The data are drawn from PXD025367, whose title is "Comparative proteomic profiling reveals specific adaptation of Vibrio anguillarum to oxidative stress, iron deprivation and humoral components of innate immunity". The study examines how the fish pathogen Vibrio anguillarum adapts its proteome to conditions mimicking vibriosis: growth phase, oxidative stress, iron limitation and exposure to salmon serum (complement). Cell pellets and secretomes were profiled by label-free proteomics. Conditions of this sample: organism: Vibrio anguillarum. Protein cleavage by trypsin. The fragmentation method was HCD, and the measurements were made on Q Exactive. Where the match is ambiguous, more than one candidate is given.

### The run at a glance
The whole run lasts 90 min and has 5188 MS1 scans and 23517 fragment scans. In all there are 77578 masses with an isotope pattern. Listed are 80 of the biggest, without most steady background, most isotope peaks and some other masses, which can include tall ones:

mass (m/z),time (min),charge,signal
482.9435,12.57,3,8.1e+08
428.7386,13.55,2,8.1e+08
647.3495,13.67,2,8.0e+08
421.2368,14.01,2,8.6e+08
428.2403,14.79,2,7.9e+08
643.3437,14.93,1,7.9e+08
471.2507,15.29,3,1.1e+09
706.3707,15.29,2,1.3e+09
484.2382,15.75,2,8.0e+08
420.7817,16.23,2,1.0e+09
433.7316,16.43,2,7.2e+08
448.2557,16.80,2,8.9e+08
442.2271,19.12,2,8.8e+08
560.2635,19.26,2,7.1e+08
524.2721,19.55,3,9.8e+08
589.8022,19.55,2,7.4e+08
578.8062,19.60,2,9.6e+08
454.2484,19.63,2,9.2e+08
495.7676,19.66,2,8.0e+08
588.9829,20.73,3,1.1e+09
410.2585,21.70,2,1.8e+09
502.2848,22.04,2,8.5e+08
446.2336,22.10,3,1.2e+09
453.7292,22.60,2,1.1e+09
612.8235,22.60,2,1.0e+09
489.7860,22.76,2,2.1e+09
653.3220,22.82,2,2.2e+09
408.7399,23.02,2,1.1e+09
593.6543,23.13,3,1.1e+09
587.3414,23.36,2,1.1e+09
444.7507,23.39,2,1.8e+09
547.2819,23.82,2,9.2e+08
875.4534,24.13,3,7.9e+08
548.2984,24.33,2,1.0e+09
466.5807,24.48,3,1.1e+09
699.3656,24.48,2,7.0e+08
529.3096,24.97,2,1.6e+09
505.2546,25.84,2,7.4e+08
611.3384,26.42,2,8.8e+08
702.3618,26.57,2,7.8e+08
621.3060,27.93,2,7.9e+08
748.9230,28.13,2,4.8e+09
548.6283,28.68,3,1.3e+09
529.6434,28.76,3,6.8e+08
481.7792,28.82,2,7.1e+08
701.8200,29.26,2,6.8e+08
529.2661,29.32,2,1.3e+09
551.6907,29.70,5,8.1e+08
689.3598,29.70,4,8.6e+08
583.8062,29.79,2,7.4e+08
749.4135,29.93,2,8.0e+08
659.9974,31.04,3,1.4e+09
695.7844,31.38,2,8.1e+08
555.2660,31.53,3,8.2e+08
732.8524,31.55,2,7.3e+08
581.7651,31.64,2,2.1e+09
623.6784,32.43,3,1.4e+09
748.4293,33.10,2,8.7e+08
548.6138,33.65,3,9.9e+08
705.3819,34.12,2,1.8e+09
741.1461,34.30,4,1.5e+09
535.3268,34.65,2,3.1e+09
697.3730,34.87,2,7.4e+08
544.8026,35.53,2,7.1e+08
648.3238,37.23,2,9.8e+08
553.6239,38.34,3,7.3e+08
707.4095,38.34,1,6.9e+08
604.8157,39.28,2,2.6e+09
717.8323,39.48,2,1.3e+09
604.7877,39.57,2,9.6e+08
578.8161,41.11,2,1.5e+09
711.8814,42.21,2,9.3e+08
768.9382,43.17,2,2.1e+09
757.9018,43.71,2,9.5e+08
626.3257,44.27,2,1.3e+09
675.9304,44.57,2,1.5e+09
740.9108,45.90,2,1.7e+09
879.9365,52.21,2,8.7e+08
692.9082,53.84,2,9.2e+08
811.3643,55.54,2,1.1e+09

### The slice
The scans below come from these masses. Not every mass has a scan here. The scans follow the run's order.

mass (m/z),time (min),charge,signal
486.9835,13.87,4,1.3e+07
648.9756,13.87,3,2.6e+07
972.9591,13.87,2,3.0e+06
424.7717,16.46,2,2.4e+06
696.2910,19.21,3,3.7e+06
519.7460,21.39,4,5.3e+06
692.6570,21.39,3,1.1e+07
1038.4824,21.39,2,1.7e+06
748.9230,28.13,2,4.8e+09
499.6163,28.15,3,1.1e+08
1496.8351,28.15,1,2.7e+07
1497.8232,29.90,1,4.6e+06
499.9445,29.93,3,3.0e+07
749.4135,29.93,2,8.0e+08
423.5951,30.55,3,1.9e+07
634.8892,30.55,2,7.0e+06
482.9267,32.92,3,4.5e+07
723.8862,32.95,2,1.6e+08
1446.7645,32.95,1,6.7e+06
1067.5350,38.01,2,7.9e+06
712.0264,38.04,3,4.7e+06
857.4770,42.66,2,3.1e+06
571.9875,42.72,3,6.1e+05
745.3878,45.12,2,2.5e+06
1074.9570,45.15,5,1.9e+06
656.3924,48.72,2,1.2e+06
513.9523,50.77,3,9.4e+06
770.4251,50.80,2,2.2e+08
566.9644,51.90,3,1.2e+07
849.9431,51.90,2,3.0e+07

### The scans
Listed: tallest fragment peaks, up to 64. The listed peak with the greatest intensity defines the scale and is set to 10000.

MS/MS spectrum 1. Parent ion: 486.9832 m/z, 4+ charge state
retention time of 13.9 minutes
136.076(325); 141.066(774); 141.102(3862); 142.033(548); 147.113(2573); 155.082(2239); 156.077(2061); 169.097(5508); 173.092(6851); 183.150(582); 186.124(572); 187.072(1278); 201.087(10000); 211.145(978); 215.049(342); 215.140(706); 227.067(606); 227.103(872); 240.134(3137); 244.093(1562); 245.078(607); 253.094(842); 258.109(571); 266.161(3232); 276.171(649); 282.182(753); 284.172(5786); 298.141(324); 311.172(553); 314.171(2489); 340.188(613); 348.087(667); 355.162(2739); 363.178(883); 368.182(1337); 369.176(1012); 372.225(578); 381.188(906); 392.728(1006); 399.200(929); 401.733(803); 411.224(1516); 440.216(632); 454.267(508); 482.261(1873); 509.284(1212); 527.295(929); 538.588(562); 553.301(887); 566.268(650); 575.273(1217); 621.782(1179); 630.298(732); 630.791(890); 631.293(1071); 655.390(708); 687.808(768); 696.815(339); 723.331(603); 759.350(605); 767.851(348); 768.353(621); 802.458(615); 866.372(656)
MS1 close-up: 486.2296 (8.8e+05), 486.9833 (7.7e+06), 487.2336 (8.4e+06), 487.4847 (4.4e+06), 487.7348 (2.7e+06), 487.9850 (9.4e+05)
Suggested sequence: AELPAADQCEDFKKDHK
How sure: very strong, 99%
Close rivals: none
Fragment annotation: 141.102 [int. PA-CO], 147.113 [y1], 169.097 [int. PA], 173.092 [a2], 183.150 [int. LP-CO], 187.072 [int. AD], 201.087 [b2], 211.145 [int. LP], 227.067 [int. ED-H2O], 240.134 [int. PAA], 244.093 [int. DQ], 245.078 [int. ED], 253.094 [int. DH], 258.109 [int. AAD], 266.161 [y2-H2O], 276.171 [int. FK], 282.182 [int. LPA], 284.172 [y2], 314.171 [b3], 340.188 [int. ELP], 348.087 [int. CED], 355.162 [int. PAAD], 372.225 [int. KKD], 381.188 [y3-H2O], 392.728 [y6-H2O^2], 399.200 [y3], 401.733 [y6^2], 411.224 [b4], 454.267 [a5], 482.261 [b5], 509.284 [y4-H2O], 527.295 [y4], 553.301 [b6], 566.268 [y9-H2O^2], 575.273 [y9^2], 630.298 [y10-H2O^2], 630.791 [y10-NH3^2], 631.293 [y10-NH3^2 iso1], 655.390 [y5], 687.808 [y11-H2O^2], 696.815 [y11^2], 723.331 [y12-H2O^2], 767.851 [y13^2], 768.353 [y13^2 iso1], 802.458 [y6]

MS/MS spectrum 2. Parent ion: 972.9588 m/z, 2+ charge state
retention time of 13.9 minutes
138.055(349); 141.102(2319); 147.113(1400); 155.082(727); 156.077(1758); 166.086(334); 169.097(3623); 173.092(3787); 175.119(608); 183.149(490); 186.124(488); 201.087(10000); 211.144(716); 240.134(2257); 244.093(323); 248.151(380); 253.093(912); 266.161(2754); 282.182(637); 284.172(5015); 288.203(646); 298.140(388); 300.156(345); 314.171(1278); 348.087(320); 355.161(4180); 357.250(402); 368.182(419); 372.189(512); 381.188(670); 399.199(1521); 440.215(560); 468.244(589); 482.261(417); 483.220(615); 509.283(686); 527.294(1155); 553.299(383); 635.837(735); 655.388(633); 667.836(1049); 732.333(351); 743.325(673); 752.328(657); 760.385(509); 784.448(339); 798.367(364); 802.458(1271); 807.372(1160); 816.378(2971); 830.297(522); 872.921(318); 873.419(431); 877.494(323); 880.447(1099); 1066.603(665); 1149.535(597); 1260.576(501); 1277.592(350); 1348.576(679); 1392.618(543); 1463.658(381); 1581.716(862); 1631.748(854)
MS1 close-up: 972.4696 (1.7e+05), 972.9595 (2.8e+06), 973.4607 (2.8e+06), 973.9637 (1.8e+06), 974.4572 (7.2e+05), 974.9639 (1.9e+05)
The same neutral mass as scan 1, in a different charge state and at about the same time. Recurring here: scan 1's b5, b6, y1, y2, y3, y4, y5 and y6.
Suggested sequence: AELPAADQCEDFKKDHK
How sure: very strong, 99%
Close rivals: none
Fragment annotation: 141.102 [int. PA-CO], 147.113 [y1], 169.097 [int. PA], 173.092 [a2], 183.149 [int. LP-CO], 201.087 [b2], 211.144 [int. LP], 240.134 [int. PAA], 244.093 [int. DQ], 253.093 [int. DH], 266.161 [y2-H2O], 282.182 [int. LPA], 284.172 [y2], 314.171 [b3], 348.087 [int. CED], 355.161 [int. PAAD], 381.188 [y3-H2O], 399.199 [y3], 482.261 [b5], 483.220 [int. PAADQ], 509.283 [y4-H2O], 527.294 [y4], 553.299 [b6], 655.388 [y5], 732.333 [y12^2], 784.448 [y6-H2O], 802.458 [y6], 807.372 [y14-H2O^2], 816.378 [y14^2], 872.921 [y15^2], 873.419 [y15^2 iso1], 1149.535 [y9], 1260.576 [y10-NH3], 1277.592 [y10], 1392.618 [y11], 1463.658 [y12], 1631.748 [y14]

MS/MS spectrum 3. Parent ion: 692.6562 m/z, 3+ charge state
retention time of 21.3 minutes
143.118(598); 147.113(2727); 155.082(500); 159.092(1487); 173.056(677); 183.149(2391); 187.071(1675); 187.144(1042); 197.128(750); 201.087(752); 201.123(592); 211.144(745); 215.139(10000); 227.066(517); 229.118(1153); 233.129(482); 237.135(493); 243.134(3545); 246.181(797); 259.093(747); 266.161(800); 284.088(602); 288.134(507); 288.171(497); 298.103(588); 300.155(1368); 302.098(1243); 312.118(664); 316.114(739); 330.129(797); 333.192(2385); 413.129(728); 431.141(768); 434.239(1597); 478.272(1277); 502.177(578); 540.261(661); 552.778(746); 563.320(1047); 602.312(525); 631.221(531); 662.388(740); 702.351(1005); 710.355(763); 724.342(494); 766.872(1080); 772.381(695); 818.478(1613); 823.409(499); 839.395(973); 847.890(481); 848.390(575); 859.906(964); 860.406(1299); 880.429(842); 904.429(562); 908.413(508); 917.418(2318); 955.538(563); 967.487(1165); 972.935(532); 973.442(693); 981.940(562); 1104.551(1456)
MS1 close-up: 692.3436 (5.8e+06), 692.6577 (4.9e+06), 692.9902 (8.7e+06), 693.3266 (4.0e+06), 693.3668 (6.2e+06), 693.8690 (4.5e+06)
Suggested sequence: LQ(+0.98)DGEEAEVHKEFETWK
How sure: very strong, 99%
Close rivals: none
Fragment annotation: 147.113 [y1], 159.092 [W immonium], 173.056 [int. DG], 187.071 [int. GE], 201.087 [int. EA], 201.123 [int. EV-CO], 215.139 [a2], 229.118 [int. EV], 237.135 [int. VH], 243.134 [b2], 259.093 [int. EE], 266.161 [int. HK], 288.134 [int. TW], 298.103 [int. GEE-H2O], 300.155 [int. AEV], 302.098 [int. Q(+0.98)DG], 312.118 [int. EEA-H2O], 316.114 [int. GEE], 330.129 [int. EEA], 333.192 [y2], 431.141 [int. Q(+0.98)DGE], 434.239 [y3], 552.778 [y8^2], 602.312 [y9^2], 702.351 [y11^2], 710.355 [y5], 766.872 [y12^2], 839.395 [y6], 859.906 [y14^2], 860.406 [y14^2 iso1], 908.413 [y15-H2O^2], 917.418 [y15^2], 967.487 [y7], 972.935 [y16-H2O^2], 973.442 [y16-H2O^2 iso1], 981.940 [y16^2], 1104.551 [y8]

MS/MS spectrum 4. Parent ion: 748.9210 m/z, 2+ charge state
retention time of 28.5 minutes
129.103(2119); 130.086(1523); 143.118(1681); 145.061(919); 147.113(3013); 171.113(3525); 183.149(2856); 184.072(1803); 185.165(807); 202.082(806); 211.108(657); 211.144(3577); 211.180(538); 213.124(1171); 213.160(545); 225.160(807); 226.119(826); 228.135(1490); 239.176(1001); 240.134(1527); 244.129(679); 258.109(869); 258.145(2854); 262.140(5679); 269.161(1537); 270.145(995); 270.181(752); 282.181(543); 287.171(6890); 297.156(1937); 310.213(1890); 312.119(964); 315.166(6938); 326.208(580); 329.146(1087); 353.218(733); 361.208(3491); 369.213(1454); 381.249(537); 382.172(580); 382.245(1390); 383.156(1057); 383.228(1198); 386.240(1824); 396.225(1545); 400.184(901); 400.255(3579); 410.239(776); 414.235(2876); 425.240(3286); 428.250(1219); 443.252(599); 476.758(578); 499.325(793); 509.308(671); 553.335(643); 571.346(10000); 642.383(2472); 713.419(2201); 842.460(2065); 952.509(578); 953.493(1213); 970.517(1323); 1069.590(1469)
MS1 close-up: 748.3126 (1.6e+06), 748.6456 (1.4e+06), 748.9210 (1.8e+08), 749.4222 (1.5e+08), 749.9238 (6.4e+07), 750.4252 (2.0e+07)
Suggested sequence: IGSGLVQEAAPLVDK
How sure: very strong, 99%
Close rivals: none
Fragment annotation: 129.103 [y1-H2O], 130.086 [y1-NH3], 143.118 [a2], 145.061 [int. GS], 147.113 [y1], 171.113 [b2], 183.149 [int. PL-CO], 184.072 [int. GSG-H2O], 185.165 [int. LV-CO], 202.082 [int. GSG], 211.144 [int. PL], 213.160 [int. LV], 228.135 [int. VQ], 240.134 [b3-H2O], 244.129 [y2-H2O], 258.109 [int. QE], 258.145 [b3], 262.140 [y2], 270.181 [int. GLV], 282.181 [int. APL], 287.171 [a4], 297.156 [b4-H2O], 310.213 [int. PLV], 315.166 [b4], 329.146 [int. QEA], 353.218 [int. AAPL], 361.208 [y3], 381.249 [int. APLV], 400.184 [int. QEAA], 400.255 [a5], 410.239 [b5-H2O], 425.240 [int. PLVD], 428.250 [b5], 476.758 [y9-H2O^2], 509.308 [b6-H2O], 553.335 [y5-H2O], 571.346 [y5], 642.383 [y6], 713.419 [y7], 842.460 [y8], 952.509 [y9-H2O], 953.493 [y9-NH3], 970.517 [y9], 1069.590 [y10]

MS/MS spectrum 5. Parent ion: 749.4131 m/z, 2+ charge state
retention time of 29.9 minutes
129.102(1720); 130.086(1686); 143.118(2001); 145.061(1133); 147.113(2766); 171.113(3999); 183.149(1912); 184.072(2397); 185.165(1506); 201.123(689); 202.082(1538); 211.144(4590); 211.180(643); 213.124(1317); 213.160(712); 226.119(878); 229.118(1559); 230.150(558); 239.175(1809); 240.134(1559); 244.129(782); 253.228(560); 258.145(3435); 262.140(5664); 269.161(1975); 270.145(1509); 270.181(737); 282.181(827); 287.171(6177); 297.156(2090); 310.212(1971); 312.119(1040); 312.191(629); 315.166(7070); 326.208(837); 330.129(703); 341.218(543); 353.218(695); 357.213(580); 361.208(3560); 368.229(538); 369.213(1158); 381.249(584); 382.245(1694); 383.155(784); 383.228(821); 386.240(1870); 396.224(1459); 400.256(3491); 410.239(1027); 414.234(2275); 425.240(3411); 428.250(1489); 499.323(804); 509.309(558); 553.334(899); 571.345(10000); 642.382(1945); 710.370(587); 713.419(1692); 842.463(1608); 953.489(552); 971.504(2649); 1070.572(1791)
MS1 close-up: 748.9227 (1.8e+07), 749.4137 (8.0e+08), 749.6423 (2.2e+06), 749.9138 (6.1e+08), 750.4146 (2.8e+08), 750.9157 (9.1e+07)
Against scan 4, this peptide measures about 0.98 Da heavier. Recurring here: that scan's b5, y1, y2, y3, y5, y6, y7 and y8. Shifted by that mass: that scan's y9 to 971.504, y10 to 1070.572.
Suggested sequence: IGSGLVQ(+0.98)EAAPLVDK
How sure: very strong, 99%
Close rivals: none
Fragment annotation: 129.102 [y1-H2O], 130.086 [y1-NH3], 143.118 [a2], 145.061 [int. GS], 147.113 [y1], 171.113 [b2], 183.149 [int. PL-CO], 184.072 [int. GSG-H2O], 185.165 [int. LV-CO], 201.123 [int. VQ(+0.98)-CO], 202.082 [int. GSG], 211.144 [int. PL], 213.160 [int. LV], 229.118 [int. VQ(+0.98)], 230.150 [a3], 240.134 [b3-H2O], 244.129 [y2-H2O], 258.145 [b3], 262.140 [y2], 270.181 [int. GLV], 282.181 [int. APL], 287.171 [a4], 297.156 [b4-H2O], 310.212 [int. PLV], 312.119 [int. Q(+0.98)EA-H2O], 315.166 [b4], 330.129 [int. Q(+0.98)EA], 353.218 [int. AAPL], 357.213 [y7^2], 361.208 [y3], 381.249 [int. APLV], 400.256 [a5], 410.239 [b5-H2O], 425.240 [int. PLVD], 428.250 [b5], 509.309 [b6-H2O], 553.334 [y5-H2O], 571.345 [y5], 642.382 [y6], 713.419 [y7], 842.463 [y8], 953.489 [y9-H2O], 971.504 [y9], 1070.572 [y10]

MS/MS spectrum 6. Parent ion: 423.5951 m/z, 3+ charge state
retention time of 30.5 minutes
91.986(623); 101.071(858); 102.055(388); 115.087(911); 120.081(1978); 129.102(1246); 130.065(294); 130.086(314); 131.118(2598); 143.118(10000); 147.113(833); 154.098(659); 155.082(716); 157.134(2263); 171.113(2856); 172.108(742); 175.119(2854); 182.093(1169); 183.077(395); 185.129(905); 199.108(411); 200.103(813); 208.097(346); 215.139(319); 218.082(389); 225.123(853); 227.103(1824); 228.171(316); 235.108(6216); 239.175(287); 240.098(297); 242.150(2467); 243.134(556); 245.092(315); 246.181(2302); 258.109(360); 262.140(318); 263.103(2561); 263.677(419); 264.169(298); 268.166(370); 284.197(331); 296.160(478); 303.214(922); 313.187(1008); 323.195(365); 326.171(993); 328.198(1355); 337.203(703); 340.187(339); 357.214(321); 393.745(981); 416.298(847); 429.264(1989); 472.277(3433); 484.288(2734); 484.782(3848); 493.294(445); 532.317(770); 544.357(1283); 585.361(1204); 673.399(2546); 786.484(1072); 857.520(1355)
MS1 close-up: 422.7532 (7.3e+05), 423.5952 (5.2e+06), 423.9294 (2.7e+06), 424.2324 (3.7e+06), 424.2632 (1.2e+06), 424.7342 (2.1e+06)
Suggested sequence: GLLQAIEQLKR
How sure: very strong, 99%
Close rivals: none
Fragment annotation: 101.071 [Q immonium], 102.055 [E immonium], 143.118 [a2], 157.134 [int. AI-CO], 171.113 [b2], 172.108 [int. QA-CO], 175.119 [y1], 185.129 [int. AI], 200.103 [int. QA], 215.139 [int. IE-CO], 225.123 [int. IE-H2O], 240.098 [int. EQ-H2O], 242.150 [int. LQ], 243.134 [int. IE], 258.109 [int. EQ], 264.169 [y4-NH3^2], 284.197 [b3], 303.214 [y2], 313.187 [int. LQA], 328.198 [y5-H2O^2], 337.203 [y5^2], 393.745 [y6^2], 416.298 [y3], 429.264 [y7^2], 484.288 [y8-H2O^2], 484.782 [y8-NH3^2], 493.294 [y8^2], 544.357 [y4], 673.399 [y5], 786.484 [y6], 857.520 [y7]

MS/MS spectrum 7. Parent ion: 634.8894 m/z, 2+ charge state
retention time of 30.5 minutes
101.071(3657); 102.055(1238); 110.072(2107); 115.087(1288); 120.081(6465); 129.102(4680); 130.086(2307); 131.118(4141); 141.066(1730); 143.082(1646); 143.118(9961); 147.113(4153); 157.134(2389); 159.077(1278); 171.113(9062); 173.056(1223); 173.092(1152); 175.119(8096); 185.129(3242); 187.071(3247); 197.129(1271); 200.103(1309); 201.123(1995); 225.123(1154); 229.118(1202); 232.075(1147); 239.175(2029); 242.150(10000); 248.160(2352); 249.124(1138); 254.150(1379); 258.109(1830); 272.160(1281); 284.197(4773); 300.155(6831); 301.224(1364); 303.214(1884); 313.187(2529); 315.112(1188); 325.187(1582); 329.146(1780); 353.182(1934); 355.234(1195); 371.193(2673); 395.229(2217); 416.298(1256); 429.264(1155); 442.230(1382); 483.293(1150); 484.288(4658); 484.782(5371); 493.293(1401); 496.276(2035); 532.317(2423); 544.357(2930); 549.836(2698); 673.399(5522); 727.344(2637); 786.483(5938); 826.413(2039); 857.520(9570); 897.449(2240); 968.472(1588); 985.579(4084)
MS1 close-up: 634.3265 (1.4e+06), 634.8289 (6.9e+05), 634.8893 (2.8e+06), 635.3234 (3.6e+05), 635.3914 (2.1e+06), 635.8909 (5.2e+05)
Same neutral mass as scan 6, in a different charge state and at about the same time. The peaks in common include that scan's y2, y3, y4, y5, y6, y7, y7^2 and y8^2.
Suggested sequence: GLLQAIEQLKR
How sure: very strong, 99%
Close rivals: none
Fragment annotation: 101.071 [Q immonium], 102.055 [E immonium], 143.118 [a2], 157.134 [int. AI-CO], 171.113 [b2], 175.119 [y1], 185.129 [int. AI], 200.103 [int. QA], 242.150 [int. LQ], 258.109 [int. EQ], 284.197 [b3], 303.214 [y2], 313.187 [int. LQA], 353.182 [int. IEQ-H2O], 355.234 [int. LLQ], 371.193 [int. IEQ], 395.229 [b4-NH3], 416.298 [y3], 429.264 [y7^2], 442.230 [int. QAIE], 483.293 [b5], 484.288 [y8-H2O^2], 484.782 [y8-NH3^2], 493.293 [y8^2], 544.357 [y4], 549.836 [y9^2], 673.399 [y5], 786.483 [y6], 857.520 [y7], 985.579 [y8]

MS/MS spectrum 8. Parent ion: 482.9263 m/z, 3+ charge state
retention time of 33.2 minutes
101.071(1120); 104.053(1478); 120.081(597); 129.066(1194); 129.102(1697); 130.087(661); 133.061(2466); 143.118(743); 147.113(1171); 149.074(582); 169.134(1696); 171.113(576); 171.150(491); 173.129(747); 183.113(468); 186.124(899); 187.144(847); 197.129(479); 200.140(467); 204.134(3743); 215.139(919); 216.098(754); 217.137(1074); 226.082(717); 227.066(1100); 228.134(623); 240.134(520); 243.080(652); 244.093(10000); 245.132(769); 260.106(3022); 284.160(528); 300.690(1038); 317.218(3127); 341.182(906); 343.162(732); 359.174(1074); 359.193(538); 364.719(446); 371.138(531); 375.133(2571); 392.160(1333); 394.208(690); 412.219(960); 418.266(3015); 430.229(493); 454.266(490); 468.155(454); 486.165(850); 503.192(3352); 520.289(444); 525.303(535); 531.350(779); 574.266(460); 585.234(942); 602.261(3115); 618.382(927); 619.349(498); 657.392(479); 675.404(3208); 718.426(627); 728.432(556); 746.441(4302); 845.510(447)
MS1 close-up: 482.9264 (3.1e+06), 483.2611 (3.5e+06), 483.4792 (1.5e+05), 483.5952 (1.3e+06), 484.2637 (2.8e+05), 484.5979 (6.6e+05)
Suggested sequence: DQMQVVAGSLTLGK
How sure: very strong, 99%
Close rivals: none
Fragment annotation: 101.071 [Q immonium], 104.053 [M immonium], 129.066 [int. AG], 129.102 [y1-H2O], 130.087 [y1-NH3], 143.118 [int. VA-CO], 147.113 [y1], 171.113 [int. VA], 186.124 [y2-H2O], 187.144 [int. LT-CO], 197.129 [int. LT-H2O], 200.140 [int. QV-CO], 204.134 [y2], 215.139 [int. LT], 216.098 [a2], 226.082 [b2-H2O], 227.066 [b2-NH3], 228.134 [int. QV], 244.093 [b2], 260.106 [int. QM], 300.690 [y6-H2O^2], 317.218 [y3], 359.174 [int. MQV], 359.193 [int. GSLT], 364.719 [y8-H2O^2], 375.133 [b3], 418.266 [y4], 486.165 [b4-NH3], 503.192 [b4], 531.350 [y5], 574.266 [a5], 585.234 [b5-NH3], 602.261 [b5], 618.382 [y6], 657.392 [y7-H2O], 675.404 [y7], 728.432 [y8-H2O], 746.441 [y8], 845.510 [y9]

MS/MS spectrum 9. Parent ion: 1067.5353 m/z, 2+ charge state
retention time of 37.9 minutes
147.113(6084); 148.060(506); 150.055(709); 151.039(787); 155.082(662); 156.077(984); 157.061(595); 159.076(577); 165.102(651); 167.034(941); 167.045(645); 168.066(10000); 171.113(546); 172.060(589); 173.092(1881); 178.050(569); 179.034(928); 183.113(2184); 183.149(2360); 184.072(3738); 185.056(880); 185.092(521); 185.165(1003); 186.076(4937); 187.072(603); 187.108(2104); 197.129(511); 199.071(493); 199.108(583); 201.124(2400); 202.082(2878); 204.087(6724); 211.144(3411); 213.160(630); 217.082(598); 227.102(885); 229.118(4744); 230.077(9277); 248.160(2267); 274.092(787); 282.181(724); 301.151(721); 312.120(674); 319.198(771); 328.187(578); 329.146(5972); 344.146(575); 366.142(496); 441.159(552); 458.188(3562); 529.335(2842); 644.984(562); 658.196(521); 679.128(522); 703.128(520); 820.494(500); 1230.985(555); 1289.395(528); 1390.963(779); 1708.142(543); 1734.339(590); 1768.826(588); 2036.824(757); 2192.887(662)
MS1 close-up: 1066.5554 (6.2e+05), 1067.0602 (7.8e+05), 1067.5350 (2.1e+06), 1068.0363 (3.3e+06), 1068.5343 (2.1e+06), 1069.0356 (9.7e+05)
Suggested sequence: NDVEVIGTSESLEMTPLATK
How sure: strong, 90%
Close rivals: none
Fragment annotation: 147.113 [y1], 202.082 [a2], 230.077 [b2], 248.160 [y2], 282.181 [int. PLA], 301.151 [a3], 312.120 [b3-NH3], 319.198 [y3], 328.187 [int. VEV], 329.146 [b3], 344.146 [int. DVE], 441.159 [b4-NH3], 458.188 [b4], 529.335 [y5]

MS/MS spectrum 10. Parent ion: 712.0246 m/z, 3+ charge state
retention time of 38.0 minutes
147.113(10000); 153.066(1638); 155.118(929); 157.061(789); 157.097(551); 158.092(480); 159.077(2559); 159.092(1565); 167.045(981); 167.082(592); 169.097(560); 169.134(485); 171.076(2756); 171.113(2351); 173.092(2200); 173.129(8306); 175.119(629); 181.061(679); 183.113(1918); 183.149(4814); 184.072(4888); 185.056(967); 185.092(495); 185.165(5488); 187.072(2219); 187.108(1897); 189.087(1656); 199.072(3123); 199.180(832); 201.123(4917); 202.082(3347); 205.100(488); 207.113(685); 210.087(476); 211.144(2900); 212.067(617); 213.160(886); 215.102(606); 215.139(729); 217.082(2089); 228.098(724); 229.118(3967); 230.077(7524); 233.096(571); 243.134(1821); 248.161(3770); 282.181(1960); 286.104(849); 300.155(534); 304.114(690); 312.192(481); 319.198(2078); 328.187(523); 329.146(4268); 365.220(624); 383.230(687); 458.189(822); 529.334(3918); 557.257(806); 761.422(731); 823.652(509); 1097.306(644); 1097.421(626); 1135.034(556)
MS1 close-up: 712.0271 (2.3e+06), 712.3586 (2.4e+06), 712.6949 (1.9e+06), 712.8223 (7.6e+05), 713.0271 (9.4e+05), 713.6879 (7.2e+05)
The same neutral mass as scan 9, in a different charge state and at about the same time. Recurring here: scan 9's b2, b3, b4, y1, y2, y3 and y5.
Suggested sequence: NDVEVIGTSESLEMTPLATK
How sure: strong, 90%
Close rivals: none
Fragment annotation: 147.113 [y1], 202.082 [a2], 212.067 [b2-H2O], 230.077 [b2], 248.161 [y2], 282.181 [int. PLA], 286.104 [int. SES-H2O], 304.114 [int. SES], 312.192 [int. TPL], 319.198 [y3], 328.187 [int. VEV], 329.146 [b3], 383.230 [int. TPLA], 458.189 [b4], 529.334 [y5], 557.257 [b5], 761.422 [y7]

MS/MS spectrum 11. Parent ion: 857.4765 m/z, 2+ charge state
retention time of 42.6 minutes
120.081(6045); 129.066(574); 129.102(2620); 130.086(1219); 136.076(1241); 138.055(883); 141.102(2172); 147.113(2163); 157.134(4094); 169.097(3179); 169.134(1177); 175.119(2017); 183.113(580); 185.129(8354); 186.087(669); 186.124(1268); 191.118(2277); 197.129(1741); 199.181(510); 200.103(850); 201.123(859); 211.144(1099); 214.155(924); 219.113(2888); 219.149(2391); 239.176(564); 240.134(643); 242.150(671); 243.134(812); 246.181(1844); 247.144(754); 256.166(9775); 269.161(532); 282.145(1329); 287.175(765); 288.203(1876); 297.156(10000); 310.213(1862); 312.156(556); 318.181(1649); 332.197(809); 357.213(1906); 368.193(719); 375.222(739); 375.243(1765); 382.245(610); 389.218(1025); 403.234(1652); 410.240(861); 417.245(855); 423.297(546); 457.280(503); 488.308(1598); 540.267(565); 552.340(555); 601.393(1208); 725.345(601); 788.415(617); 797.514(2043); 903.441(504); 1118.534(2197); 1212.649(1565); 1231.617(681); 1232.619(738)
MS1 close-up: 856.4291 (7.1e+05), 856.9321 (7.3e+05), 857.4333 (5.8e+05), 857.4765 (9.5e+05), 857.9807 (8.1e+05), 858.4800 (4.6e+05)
Suggested sequence: ALAFVGQDDPVLIEVK
How sure: very strong, 99%
Close rivals: none
Fragment annotation: 120.081 [F immonium], 129.102 [y1-H2O], 130.086 [y1-NH3], 147.113 [y1], 157.134 [a2], 169.134 [int. PV-CO], 185.129 [b2], 186.087 [int. GQ], 191.118 [int. AF-CO], 197.129 [int. PV], 219.113 [int. AF], 219.149 [int. FV-CO], 243.134 [int. IE], 246.181 [y2], 247.144 [int. FV], 256.166 [b3], 310.213 [int. PVL], 312.156 [int. DPV], 318.181 [int. AFV], 332.197 [int. LAF], 357.213 [y3-H2O], 375.222 [y3], 403.234 [b4], 423.297 [int. PVLI], 488.308 [y4], 552.340 [int. PVLIE], 601.393 [y5], 797.514 [y7], 1212.649 [y11]

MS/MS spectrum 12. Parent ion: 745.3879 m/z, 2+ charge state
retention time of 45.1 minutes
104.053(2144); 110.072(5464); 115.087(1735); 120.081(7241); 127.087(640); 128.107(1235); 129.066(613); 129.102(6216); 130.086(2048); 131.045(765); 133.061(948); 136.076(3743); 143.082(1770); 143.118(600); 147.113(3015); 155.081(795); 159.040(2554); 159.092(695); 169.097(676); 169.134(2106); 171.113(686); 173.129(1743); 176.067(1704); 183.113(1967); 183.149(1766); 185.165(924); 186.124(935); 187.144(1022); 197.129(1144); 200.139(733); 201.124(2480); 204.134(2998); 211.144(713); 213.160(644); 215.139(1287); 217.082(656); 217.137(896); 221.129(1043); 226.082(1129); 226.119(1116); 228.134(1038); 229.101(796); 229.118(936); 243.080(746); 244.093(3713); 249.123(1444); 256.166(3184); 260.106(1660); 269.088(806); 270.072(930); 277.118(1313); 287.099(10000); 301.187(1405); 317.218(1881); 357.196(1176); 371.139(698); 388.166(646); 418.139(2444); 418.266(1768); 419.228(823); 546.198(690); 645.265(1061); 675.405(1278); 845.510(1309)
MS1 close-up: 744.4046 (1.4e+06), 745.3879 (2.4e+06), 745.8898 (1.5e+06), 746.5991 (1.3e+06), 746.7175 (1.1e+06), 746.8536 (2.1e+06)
Compared with scan 8, the neutral mass is about 43.00 Da heavier. Shared peaks include scan 8's y1, y2, y3, y4, y7 and y9. Shifted by that mass: scan 8's b2 to 287.099, b3 to 418.139, b4 to 546.198, b5 to 645.265.
Suggested sequence: (+43.01)-DQMQVVAGSLTLGK
How sure: strong, 85%
Close rivals: none
Fragment annotation: 104.053 [M immonium], 129.102 [y1-H2O], 130.086 [y1-NH3], 131.045 [a1], 147.113 [y1], 159.040 [b1], 186.124 [y2-H2O], 204.134 [y2], 228.134 [int. VAG], 269.088 [b2-H2O], 270.072 [b2-NH3], 287.099 [b2], 317.218 [y3], 388.166 [int. QMQ], 418.139 [b3], 418.266 [y4], 546.198 [b4], 645.265 [b5], 675.405 [y7], 845.510 [y9]

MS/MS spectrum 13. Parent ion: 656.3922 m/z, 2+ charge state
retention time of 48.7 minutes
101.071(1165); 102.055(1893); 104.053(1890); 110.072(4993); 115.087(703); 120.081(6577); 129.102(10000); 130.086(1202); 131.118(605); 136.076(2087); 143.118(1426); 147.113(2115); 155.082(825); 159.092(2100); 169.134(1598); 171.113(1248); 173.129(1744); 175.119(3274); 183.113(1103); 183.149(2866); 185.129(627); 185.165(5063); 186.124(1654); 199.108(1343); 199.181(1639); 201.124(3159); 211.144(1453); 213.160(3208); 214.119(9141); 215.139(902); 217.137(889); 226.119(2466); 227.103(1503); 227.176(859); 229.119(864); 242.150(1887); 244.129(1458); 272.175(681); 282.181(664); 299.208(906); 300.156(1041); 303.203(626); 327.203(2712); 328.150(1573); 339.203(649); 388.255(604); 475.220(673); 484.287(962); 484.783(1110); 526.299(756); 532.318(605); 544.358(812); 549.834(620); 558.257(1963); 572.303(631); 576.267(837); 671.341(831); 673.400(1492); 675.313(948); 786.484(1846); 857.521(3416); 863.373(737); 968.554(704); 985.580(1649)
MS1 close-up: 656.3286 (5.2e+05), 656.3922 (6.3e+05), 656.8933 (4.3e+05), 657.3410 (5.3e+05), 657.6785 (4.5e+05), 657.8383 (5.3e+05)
Relative to scan 7, the neutral mass is about 43.01 Da heavier. Shared peaks include scan 7's y1, y4, y5, y6, y7, y8 and y9^2. Moved by the same mass: scan 7's b2 to 214.119, b3 to 327.203, b5 to 526.299.
Suggested sequence: (+43.01)-GLLQAIEQLKR
How sure: moderate, 75%
Close rivals: none
Fragment annotation: 101.071 [Q immonium], 102.055 [E immonium], 175.119 [y1], 186.124 [a2], 214.119 [b2], 299.208 [a3], 327.203 [b3], 484.287 [y8-H2O^2], 484.783 [y8-NH3^2], 526.299 [b5], 544.358 [y4], 549.834 [y9^2], 673.400 [y5], 786.484 [y6], 857.521 [y7], 968.554 [y8-NH3], 985.580 [y8]

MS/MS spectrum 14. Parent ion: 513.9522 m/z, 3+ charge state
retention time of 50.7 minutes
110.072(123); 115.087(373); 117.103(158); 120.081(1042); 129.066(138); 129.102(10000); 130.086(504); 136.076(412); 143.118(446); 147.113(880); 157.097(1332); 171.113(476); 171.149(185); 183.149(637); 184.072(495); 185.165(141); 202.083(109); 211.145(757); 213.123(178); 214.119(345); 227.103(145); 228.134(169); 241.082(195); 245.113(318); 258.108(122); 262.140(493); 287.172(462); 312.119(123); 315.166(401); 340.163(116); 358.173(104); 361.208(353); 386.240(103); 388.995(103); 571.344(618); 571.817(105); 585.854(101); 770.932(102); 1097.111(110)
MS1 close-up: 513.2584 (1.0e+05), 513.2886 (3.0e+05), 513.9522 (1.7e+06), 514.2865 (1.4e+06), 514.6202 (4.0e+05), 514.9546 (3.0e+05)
Compared with scan 4, the neutral mass is about 43.01 Da heavier. Shared peaks include that scan's y1, y2, y3 and y5. Moved by the same mass: that scan's b2 to 214.119, b4 to 358.173.
Suggested sequence: (+43.01)-IGSGLVQEAAPLVDK
How sure: strong, 90%
Close rivals: none
Fragment annotation: 129.102 [a1], 130.086 [y1-NH3], 143.118 [int. GL-CO], 147.113 [y1], 157.097 [b1], 171.113 [int. GL], 183.149 [int. PL-CO], 184.072 [int. GSG-H2O], 202.083 [int. GSG], 211.145 [int. PL], 214.119 [b2], 228.134 [int. VQ], 245.113 [y2-NH3], 258.108 [int. QE], 262.140 [y2], 315.166 [int. GSGL], 340.163 [b4-H2O], 358.173 [b4], 361.208 [y3], 571.344 [y5]

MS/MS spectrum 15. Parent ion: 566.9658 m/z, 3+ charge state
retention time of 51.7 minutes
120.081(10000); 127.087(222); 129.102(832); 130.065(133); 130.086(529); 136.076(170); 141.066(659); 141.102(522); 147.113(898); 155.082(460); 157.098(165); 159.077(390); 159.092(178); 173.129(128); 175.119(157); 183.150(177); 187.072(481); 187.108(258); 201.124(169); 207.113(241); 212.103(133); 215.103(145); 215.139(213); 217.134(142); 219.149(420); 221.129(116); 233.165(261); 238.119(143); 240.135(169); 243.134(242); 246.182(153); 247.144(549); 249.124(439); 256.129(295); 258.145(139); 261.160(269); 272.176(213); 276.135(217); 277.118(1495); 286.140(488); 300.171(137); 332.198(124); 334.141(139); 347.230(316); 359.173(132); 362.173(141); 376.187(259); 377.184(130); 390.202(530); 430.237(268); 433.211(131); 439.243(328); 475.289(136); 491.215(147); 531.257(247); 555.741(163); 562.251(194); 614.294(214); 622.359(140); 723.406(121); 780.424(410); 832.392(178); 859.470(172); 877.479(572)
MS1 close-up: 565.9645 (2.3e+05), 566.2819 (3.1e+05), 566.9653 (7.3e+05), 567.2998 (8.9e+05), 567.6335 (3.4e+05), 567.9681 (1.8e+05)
Suggested sequence: ADVFELFPGTFQTVK
How sure: very strong, 99%
Close rivals: none
Fragment annotation: 120.081 [F immonium], 127.087 [int. PG-CO], 129.102 [y1-H2O], 130.086 [y1-NH3], 147.113 [y1], 155.082 [int. PG], 159.077 [a2], 173.129 [int. TV-CO], 187.072 [b2], 187.108 [int. DV-CO], 201.124 [int. TV], 215.103 [int. DV], 215.139 [int. EL-CO], 219.149 [int. VF-CO], 221.129 [int. TF-CO], 233.165 [int. LF-CO], 238.119 [int. PGT-H2O], 243.134 [int. EL], 246.182 [y2], 247.144 [int. VF], 249.124 [int. TF], 256.129 [int. PGT], 258.145 [a3], 261.160 [int. LF], 276.135 [int. FQ], 277.118 [int. FE], 286.140 [b3], 347.230 [y3], 359.173 [int. TFQ-H2O], 362.173 [int. DVF], 376.187 [int. VFE], 377.184 [int. TFQ], 390.202 [int. FEL], 430.237 [y8-H2O^2], 433.211 [b4], 439.243 [y8^2], 475.289 [y4], 491.215 [int. DVFE], 531.257 [int. PGTFQ], 562.251 [b5], 622.359 [y5], 723.406 [y6], 780.424 [y7], 859.470 [y8-H2O], 877.479 [y8]

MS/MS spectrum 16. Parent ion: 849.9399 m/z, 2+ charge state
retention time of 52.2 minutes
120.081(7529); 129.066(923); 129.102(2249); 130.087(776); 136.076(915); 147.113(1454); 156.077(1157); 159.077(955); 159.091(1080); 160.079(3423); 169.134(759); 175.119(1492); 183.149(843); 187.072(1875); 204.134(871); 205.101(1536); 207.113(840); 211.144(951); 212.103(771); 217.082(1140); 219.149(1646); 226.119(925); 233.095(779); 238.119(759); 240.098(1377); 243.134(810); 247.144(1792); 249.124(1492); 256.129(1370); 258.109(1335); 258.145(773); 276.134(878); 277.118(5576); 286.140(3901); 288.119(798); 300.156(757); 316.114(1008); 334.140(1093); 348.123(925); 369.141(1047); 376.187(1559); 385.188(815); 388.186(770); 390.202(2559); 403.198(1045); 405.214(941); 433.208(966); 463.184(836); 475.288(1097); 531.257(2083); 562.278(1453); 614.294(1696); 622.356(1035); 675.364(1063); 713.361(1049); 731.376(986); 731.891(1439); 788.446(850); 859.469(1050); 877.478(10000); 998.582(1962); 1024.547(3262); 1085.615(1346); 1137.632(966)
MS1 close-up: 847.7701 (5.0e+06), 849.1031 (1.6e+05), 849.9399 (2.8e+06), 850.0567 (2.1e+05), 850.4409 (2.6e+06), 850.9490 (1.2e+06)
The same neutral mass as scan 15, in a different charge state and at about the same time. Shared peaks include scan 15's b2, b3, b4, y1, y4, y5 and y8.
Suggested sequence: ADVFELFPGTFQTVK
How sure: very strong, 99%
Close rivals: none
Fragment annotation: 120.081 [F immonium], 129.102 [y1-H2O], 130.087 [y1-NH3], 147.113 [y1], 159.077 [a2], 187.072 [b2], 238.119 [int. PGT-H2O], 256.129 [int. PGT], 258.145 [a3], 286.140 [b3], 376.187 [int. VFE], 390.202 [int. FEL], 403.198 [int. FPGT], 405.214 [a4], 433.208 [b4], 475.288 [y4], 531.257 [int. PGTFQ], 622.356 [y5], 859.469 [y8-H2O], 877.478 [y8], 1024.547 [y9], 1137.632 [y10]

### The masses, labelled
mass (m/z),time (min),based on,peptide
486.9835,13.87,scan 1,AELPAADQCEDFKKDHK
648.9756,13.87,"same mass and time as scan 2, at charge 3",AELPAADQCEDFKKDHK
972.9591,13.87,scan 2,AELPAADQCEDFKKDHK
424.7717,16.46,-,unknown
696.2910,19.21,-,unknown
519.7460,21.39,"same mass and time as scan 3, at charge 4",LQ(+0.98)DGEEAEVHKEFETWK
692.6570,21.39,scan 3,LQ(+0.98)DGEEAEVHKEFETWK
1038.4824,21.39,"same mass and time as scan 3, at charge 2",LQ(+0.98)DGEEAEVHKEFETWK
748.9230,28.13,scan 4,IGSGLVQEAAPLVDK
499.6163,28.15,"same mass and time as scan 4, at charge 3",IGSGLVQEAAPLVDK
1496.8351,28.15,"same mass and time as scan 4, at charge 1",IGSGLVQEAAPLVDK
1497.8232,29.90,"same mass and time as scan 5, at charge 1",IGSGLVQ(+0.98)EAAPLVDK
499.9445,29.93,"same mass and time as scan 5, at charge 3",IGSGLVQ(+0.98)EAAPLVDK
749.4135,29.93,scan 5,IGSGLVQ(+0.98)EAAPLVDK
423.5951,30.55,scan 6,GLLQAIEQLKR
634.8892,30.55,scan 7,GLLQAIEQLKR
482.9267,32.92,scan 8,DQMQVVAGSLTLGK
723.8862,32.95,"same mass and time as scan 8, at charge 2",DQMQVVAGSLTLGK
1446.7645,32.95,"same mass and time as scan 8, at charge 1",DQMQVVAGSLTLGK
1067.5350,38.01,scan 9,NDVEVIGTSESLEMTPLATK
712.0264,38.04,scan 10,NDVEVIGTSESLEMTPLATK
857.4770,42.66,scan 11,ALAFVGQDDPVLIEVK
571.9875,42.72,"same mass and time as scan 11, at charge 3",ALAFVGQDDPVLIEVK
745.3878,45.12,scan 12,(+43.01)-DQMQVVAGSLTLGK
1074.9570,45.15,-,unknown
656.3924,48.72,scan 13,(+43.01)-GLLQAIEQLKR (uncertain)
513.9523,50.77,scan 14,(+43.01)-IGSGLVQEAAPLVDK
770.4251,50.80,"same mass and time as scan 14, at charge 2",(+43.01)-IGSGLVQEAAPLVDK
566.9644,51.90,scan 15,ADVFELFPGTFQTVK
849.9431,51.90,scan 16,ADVFELFPGTFQTVK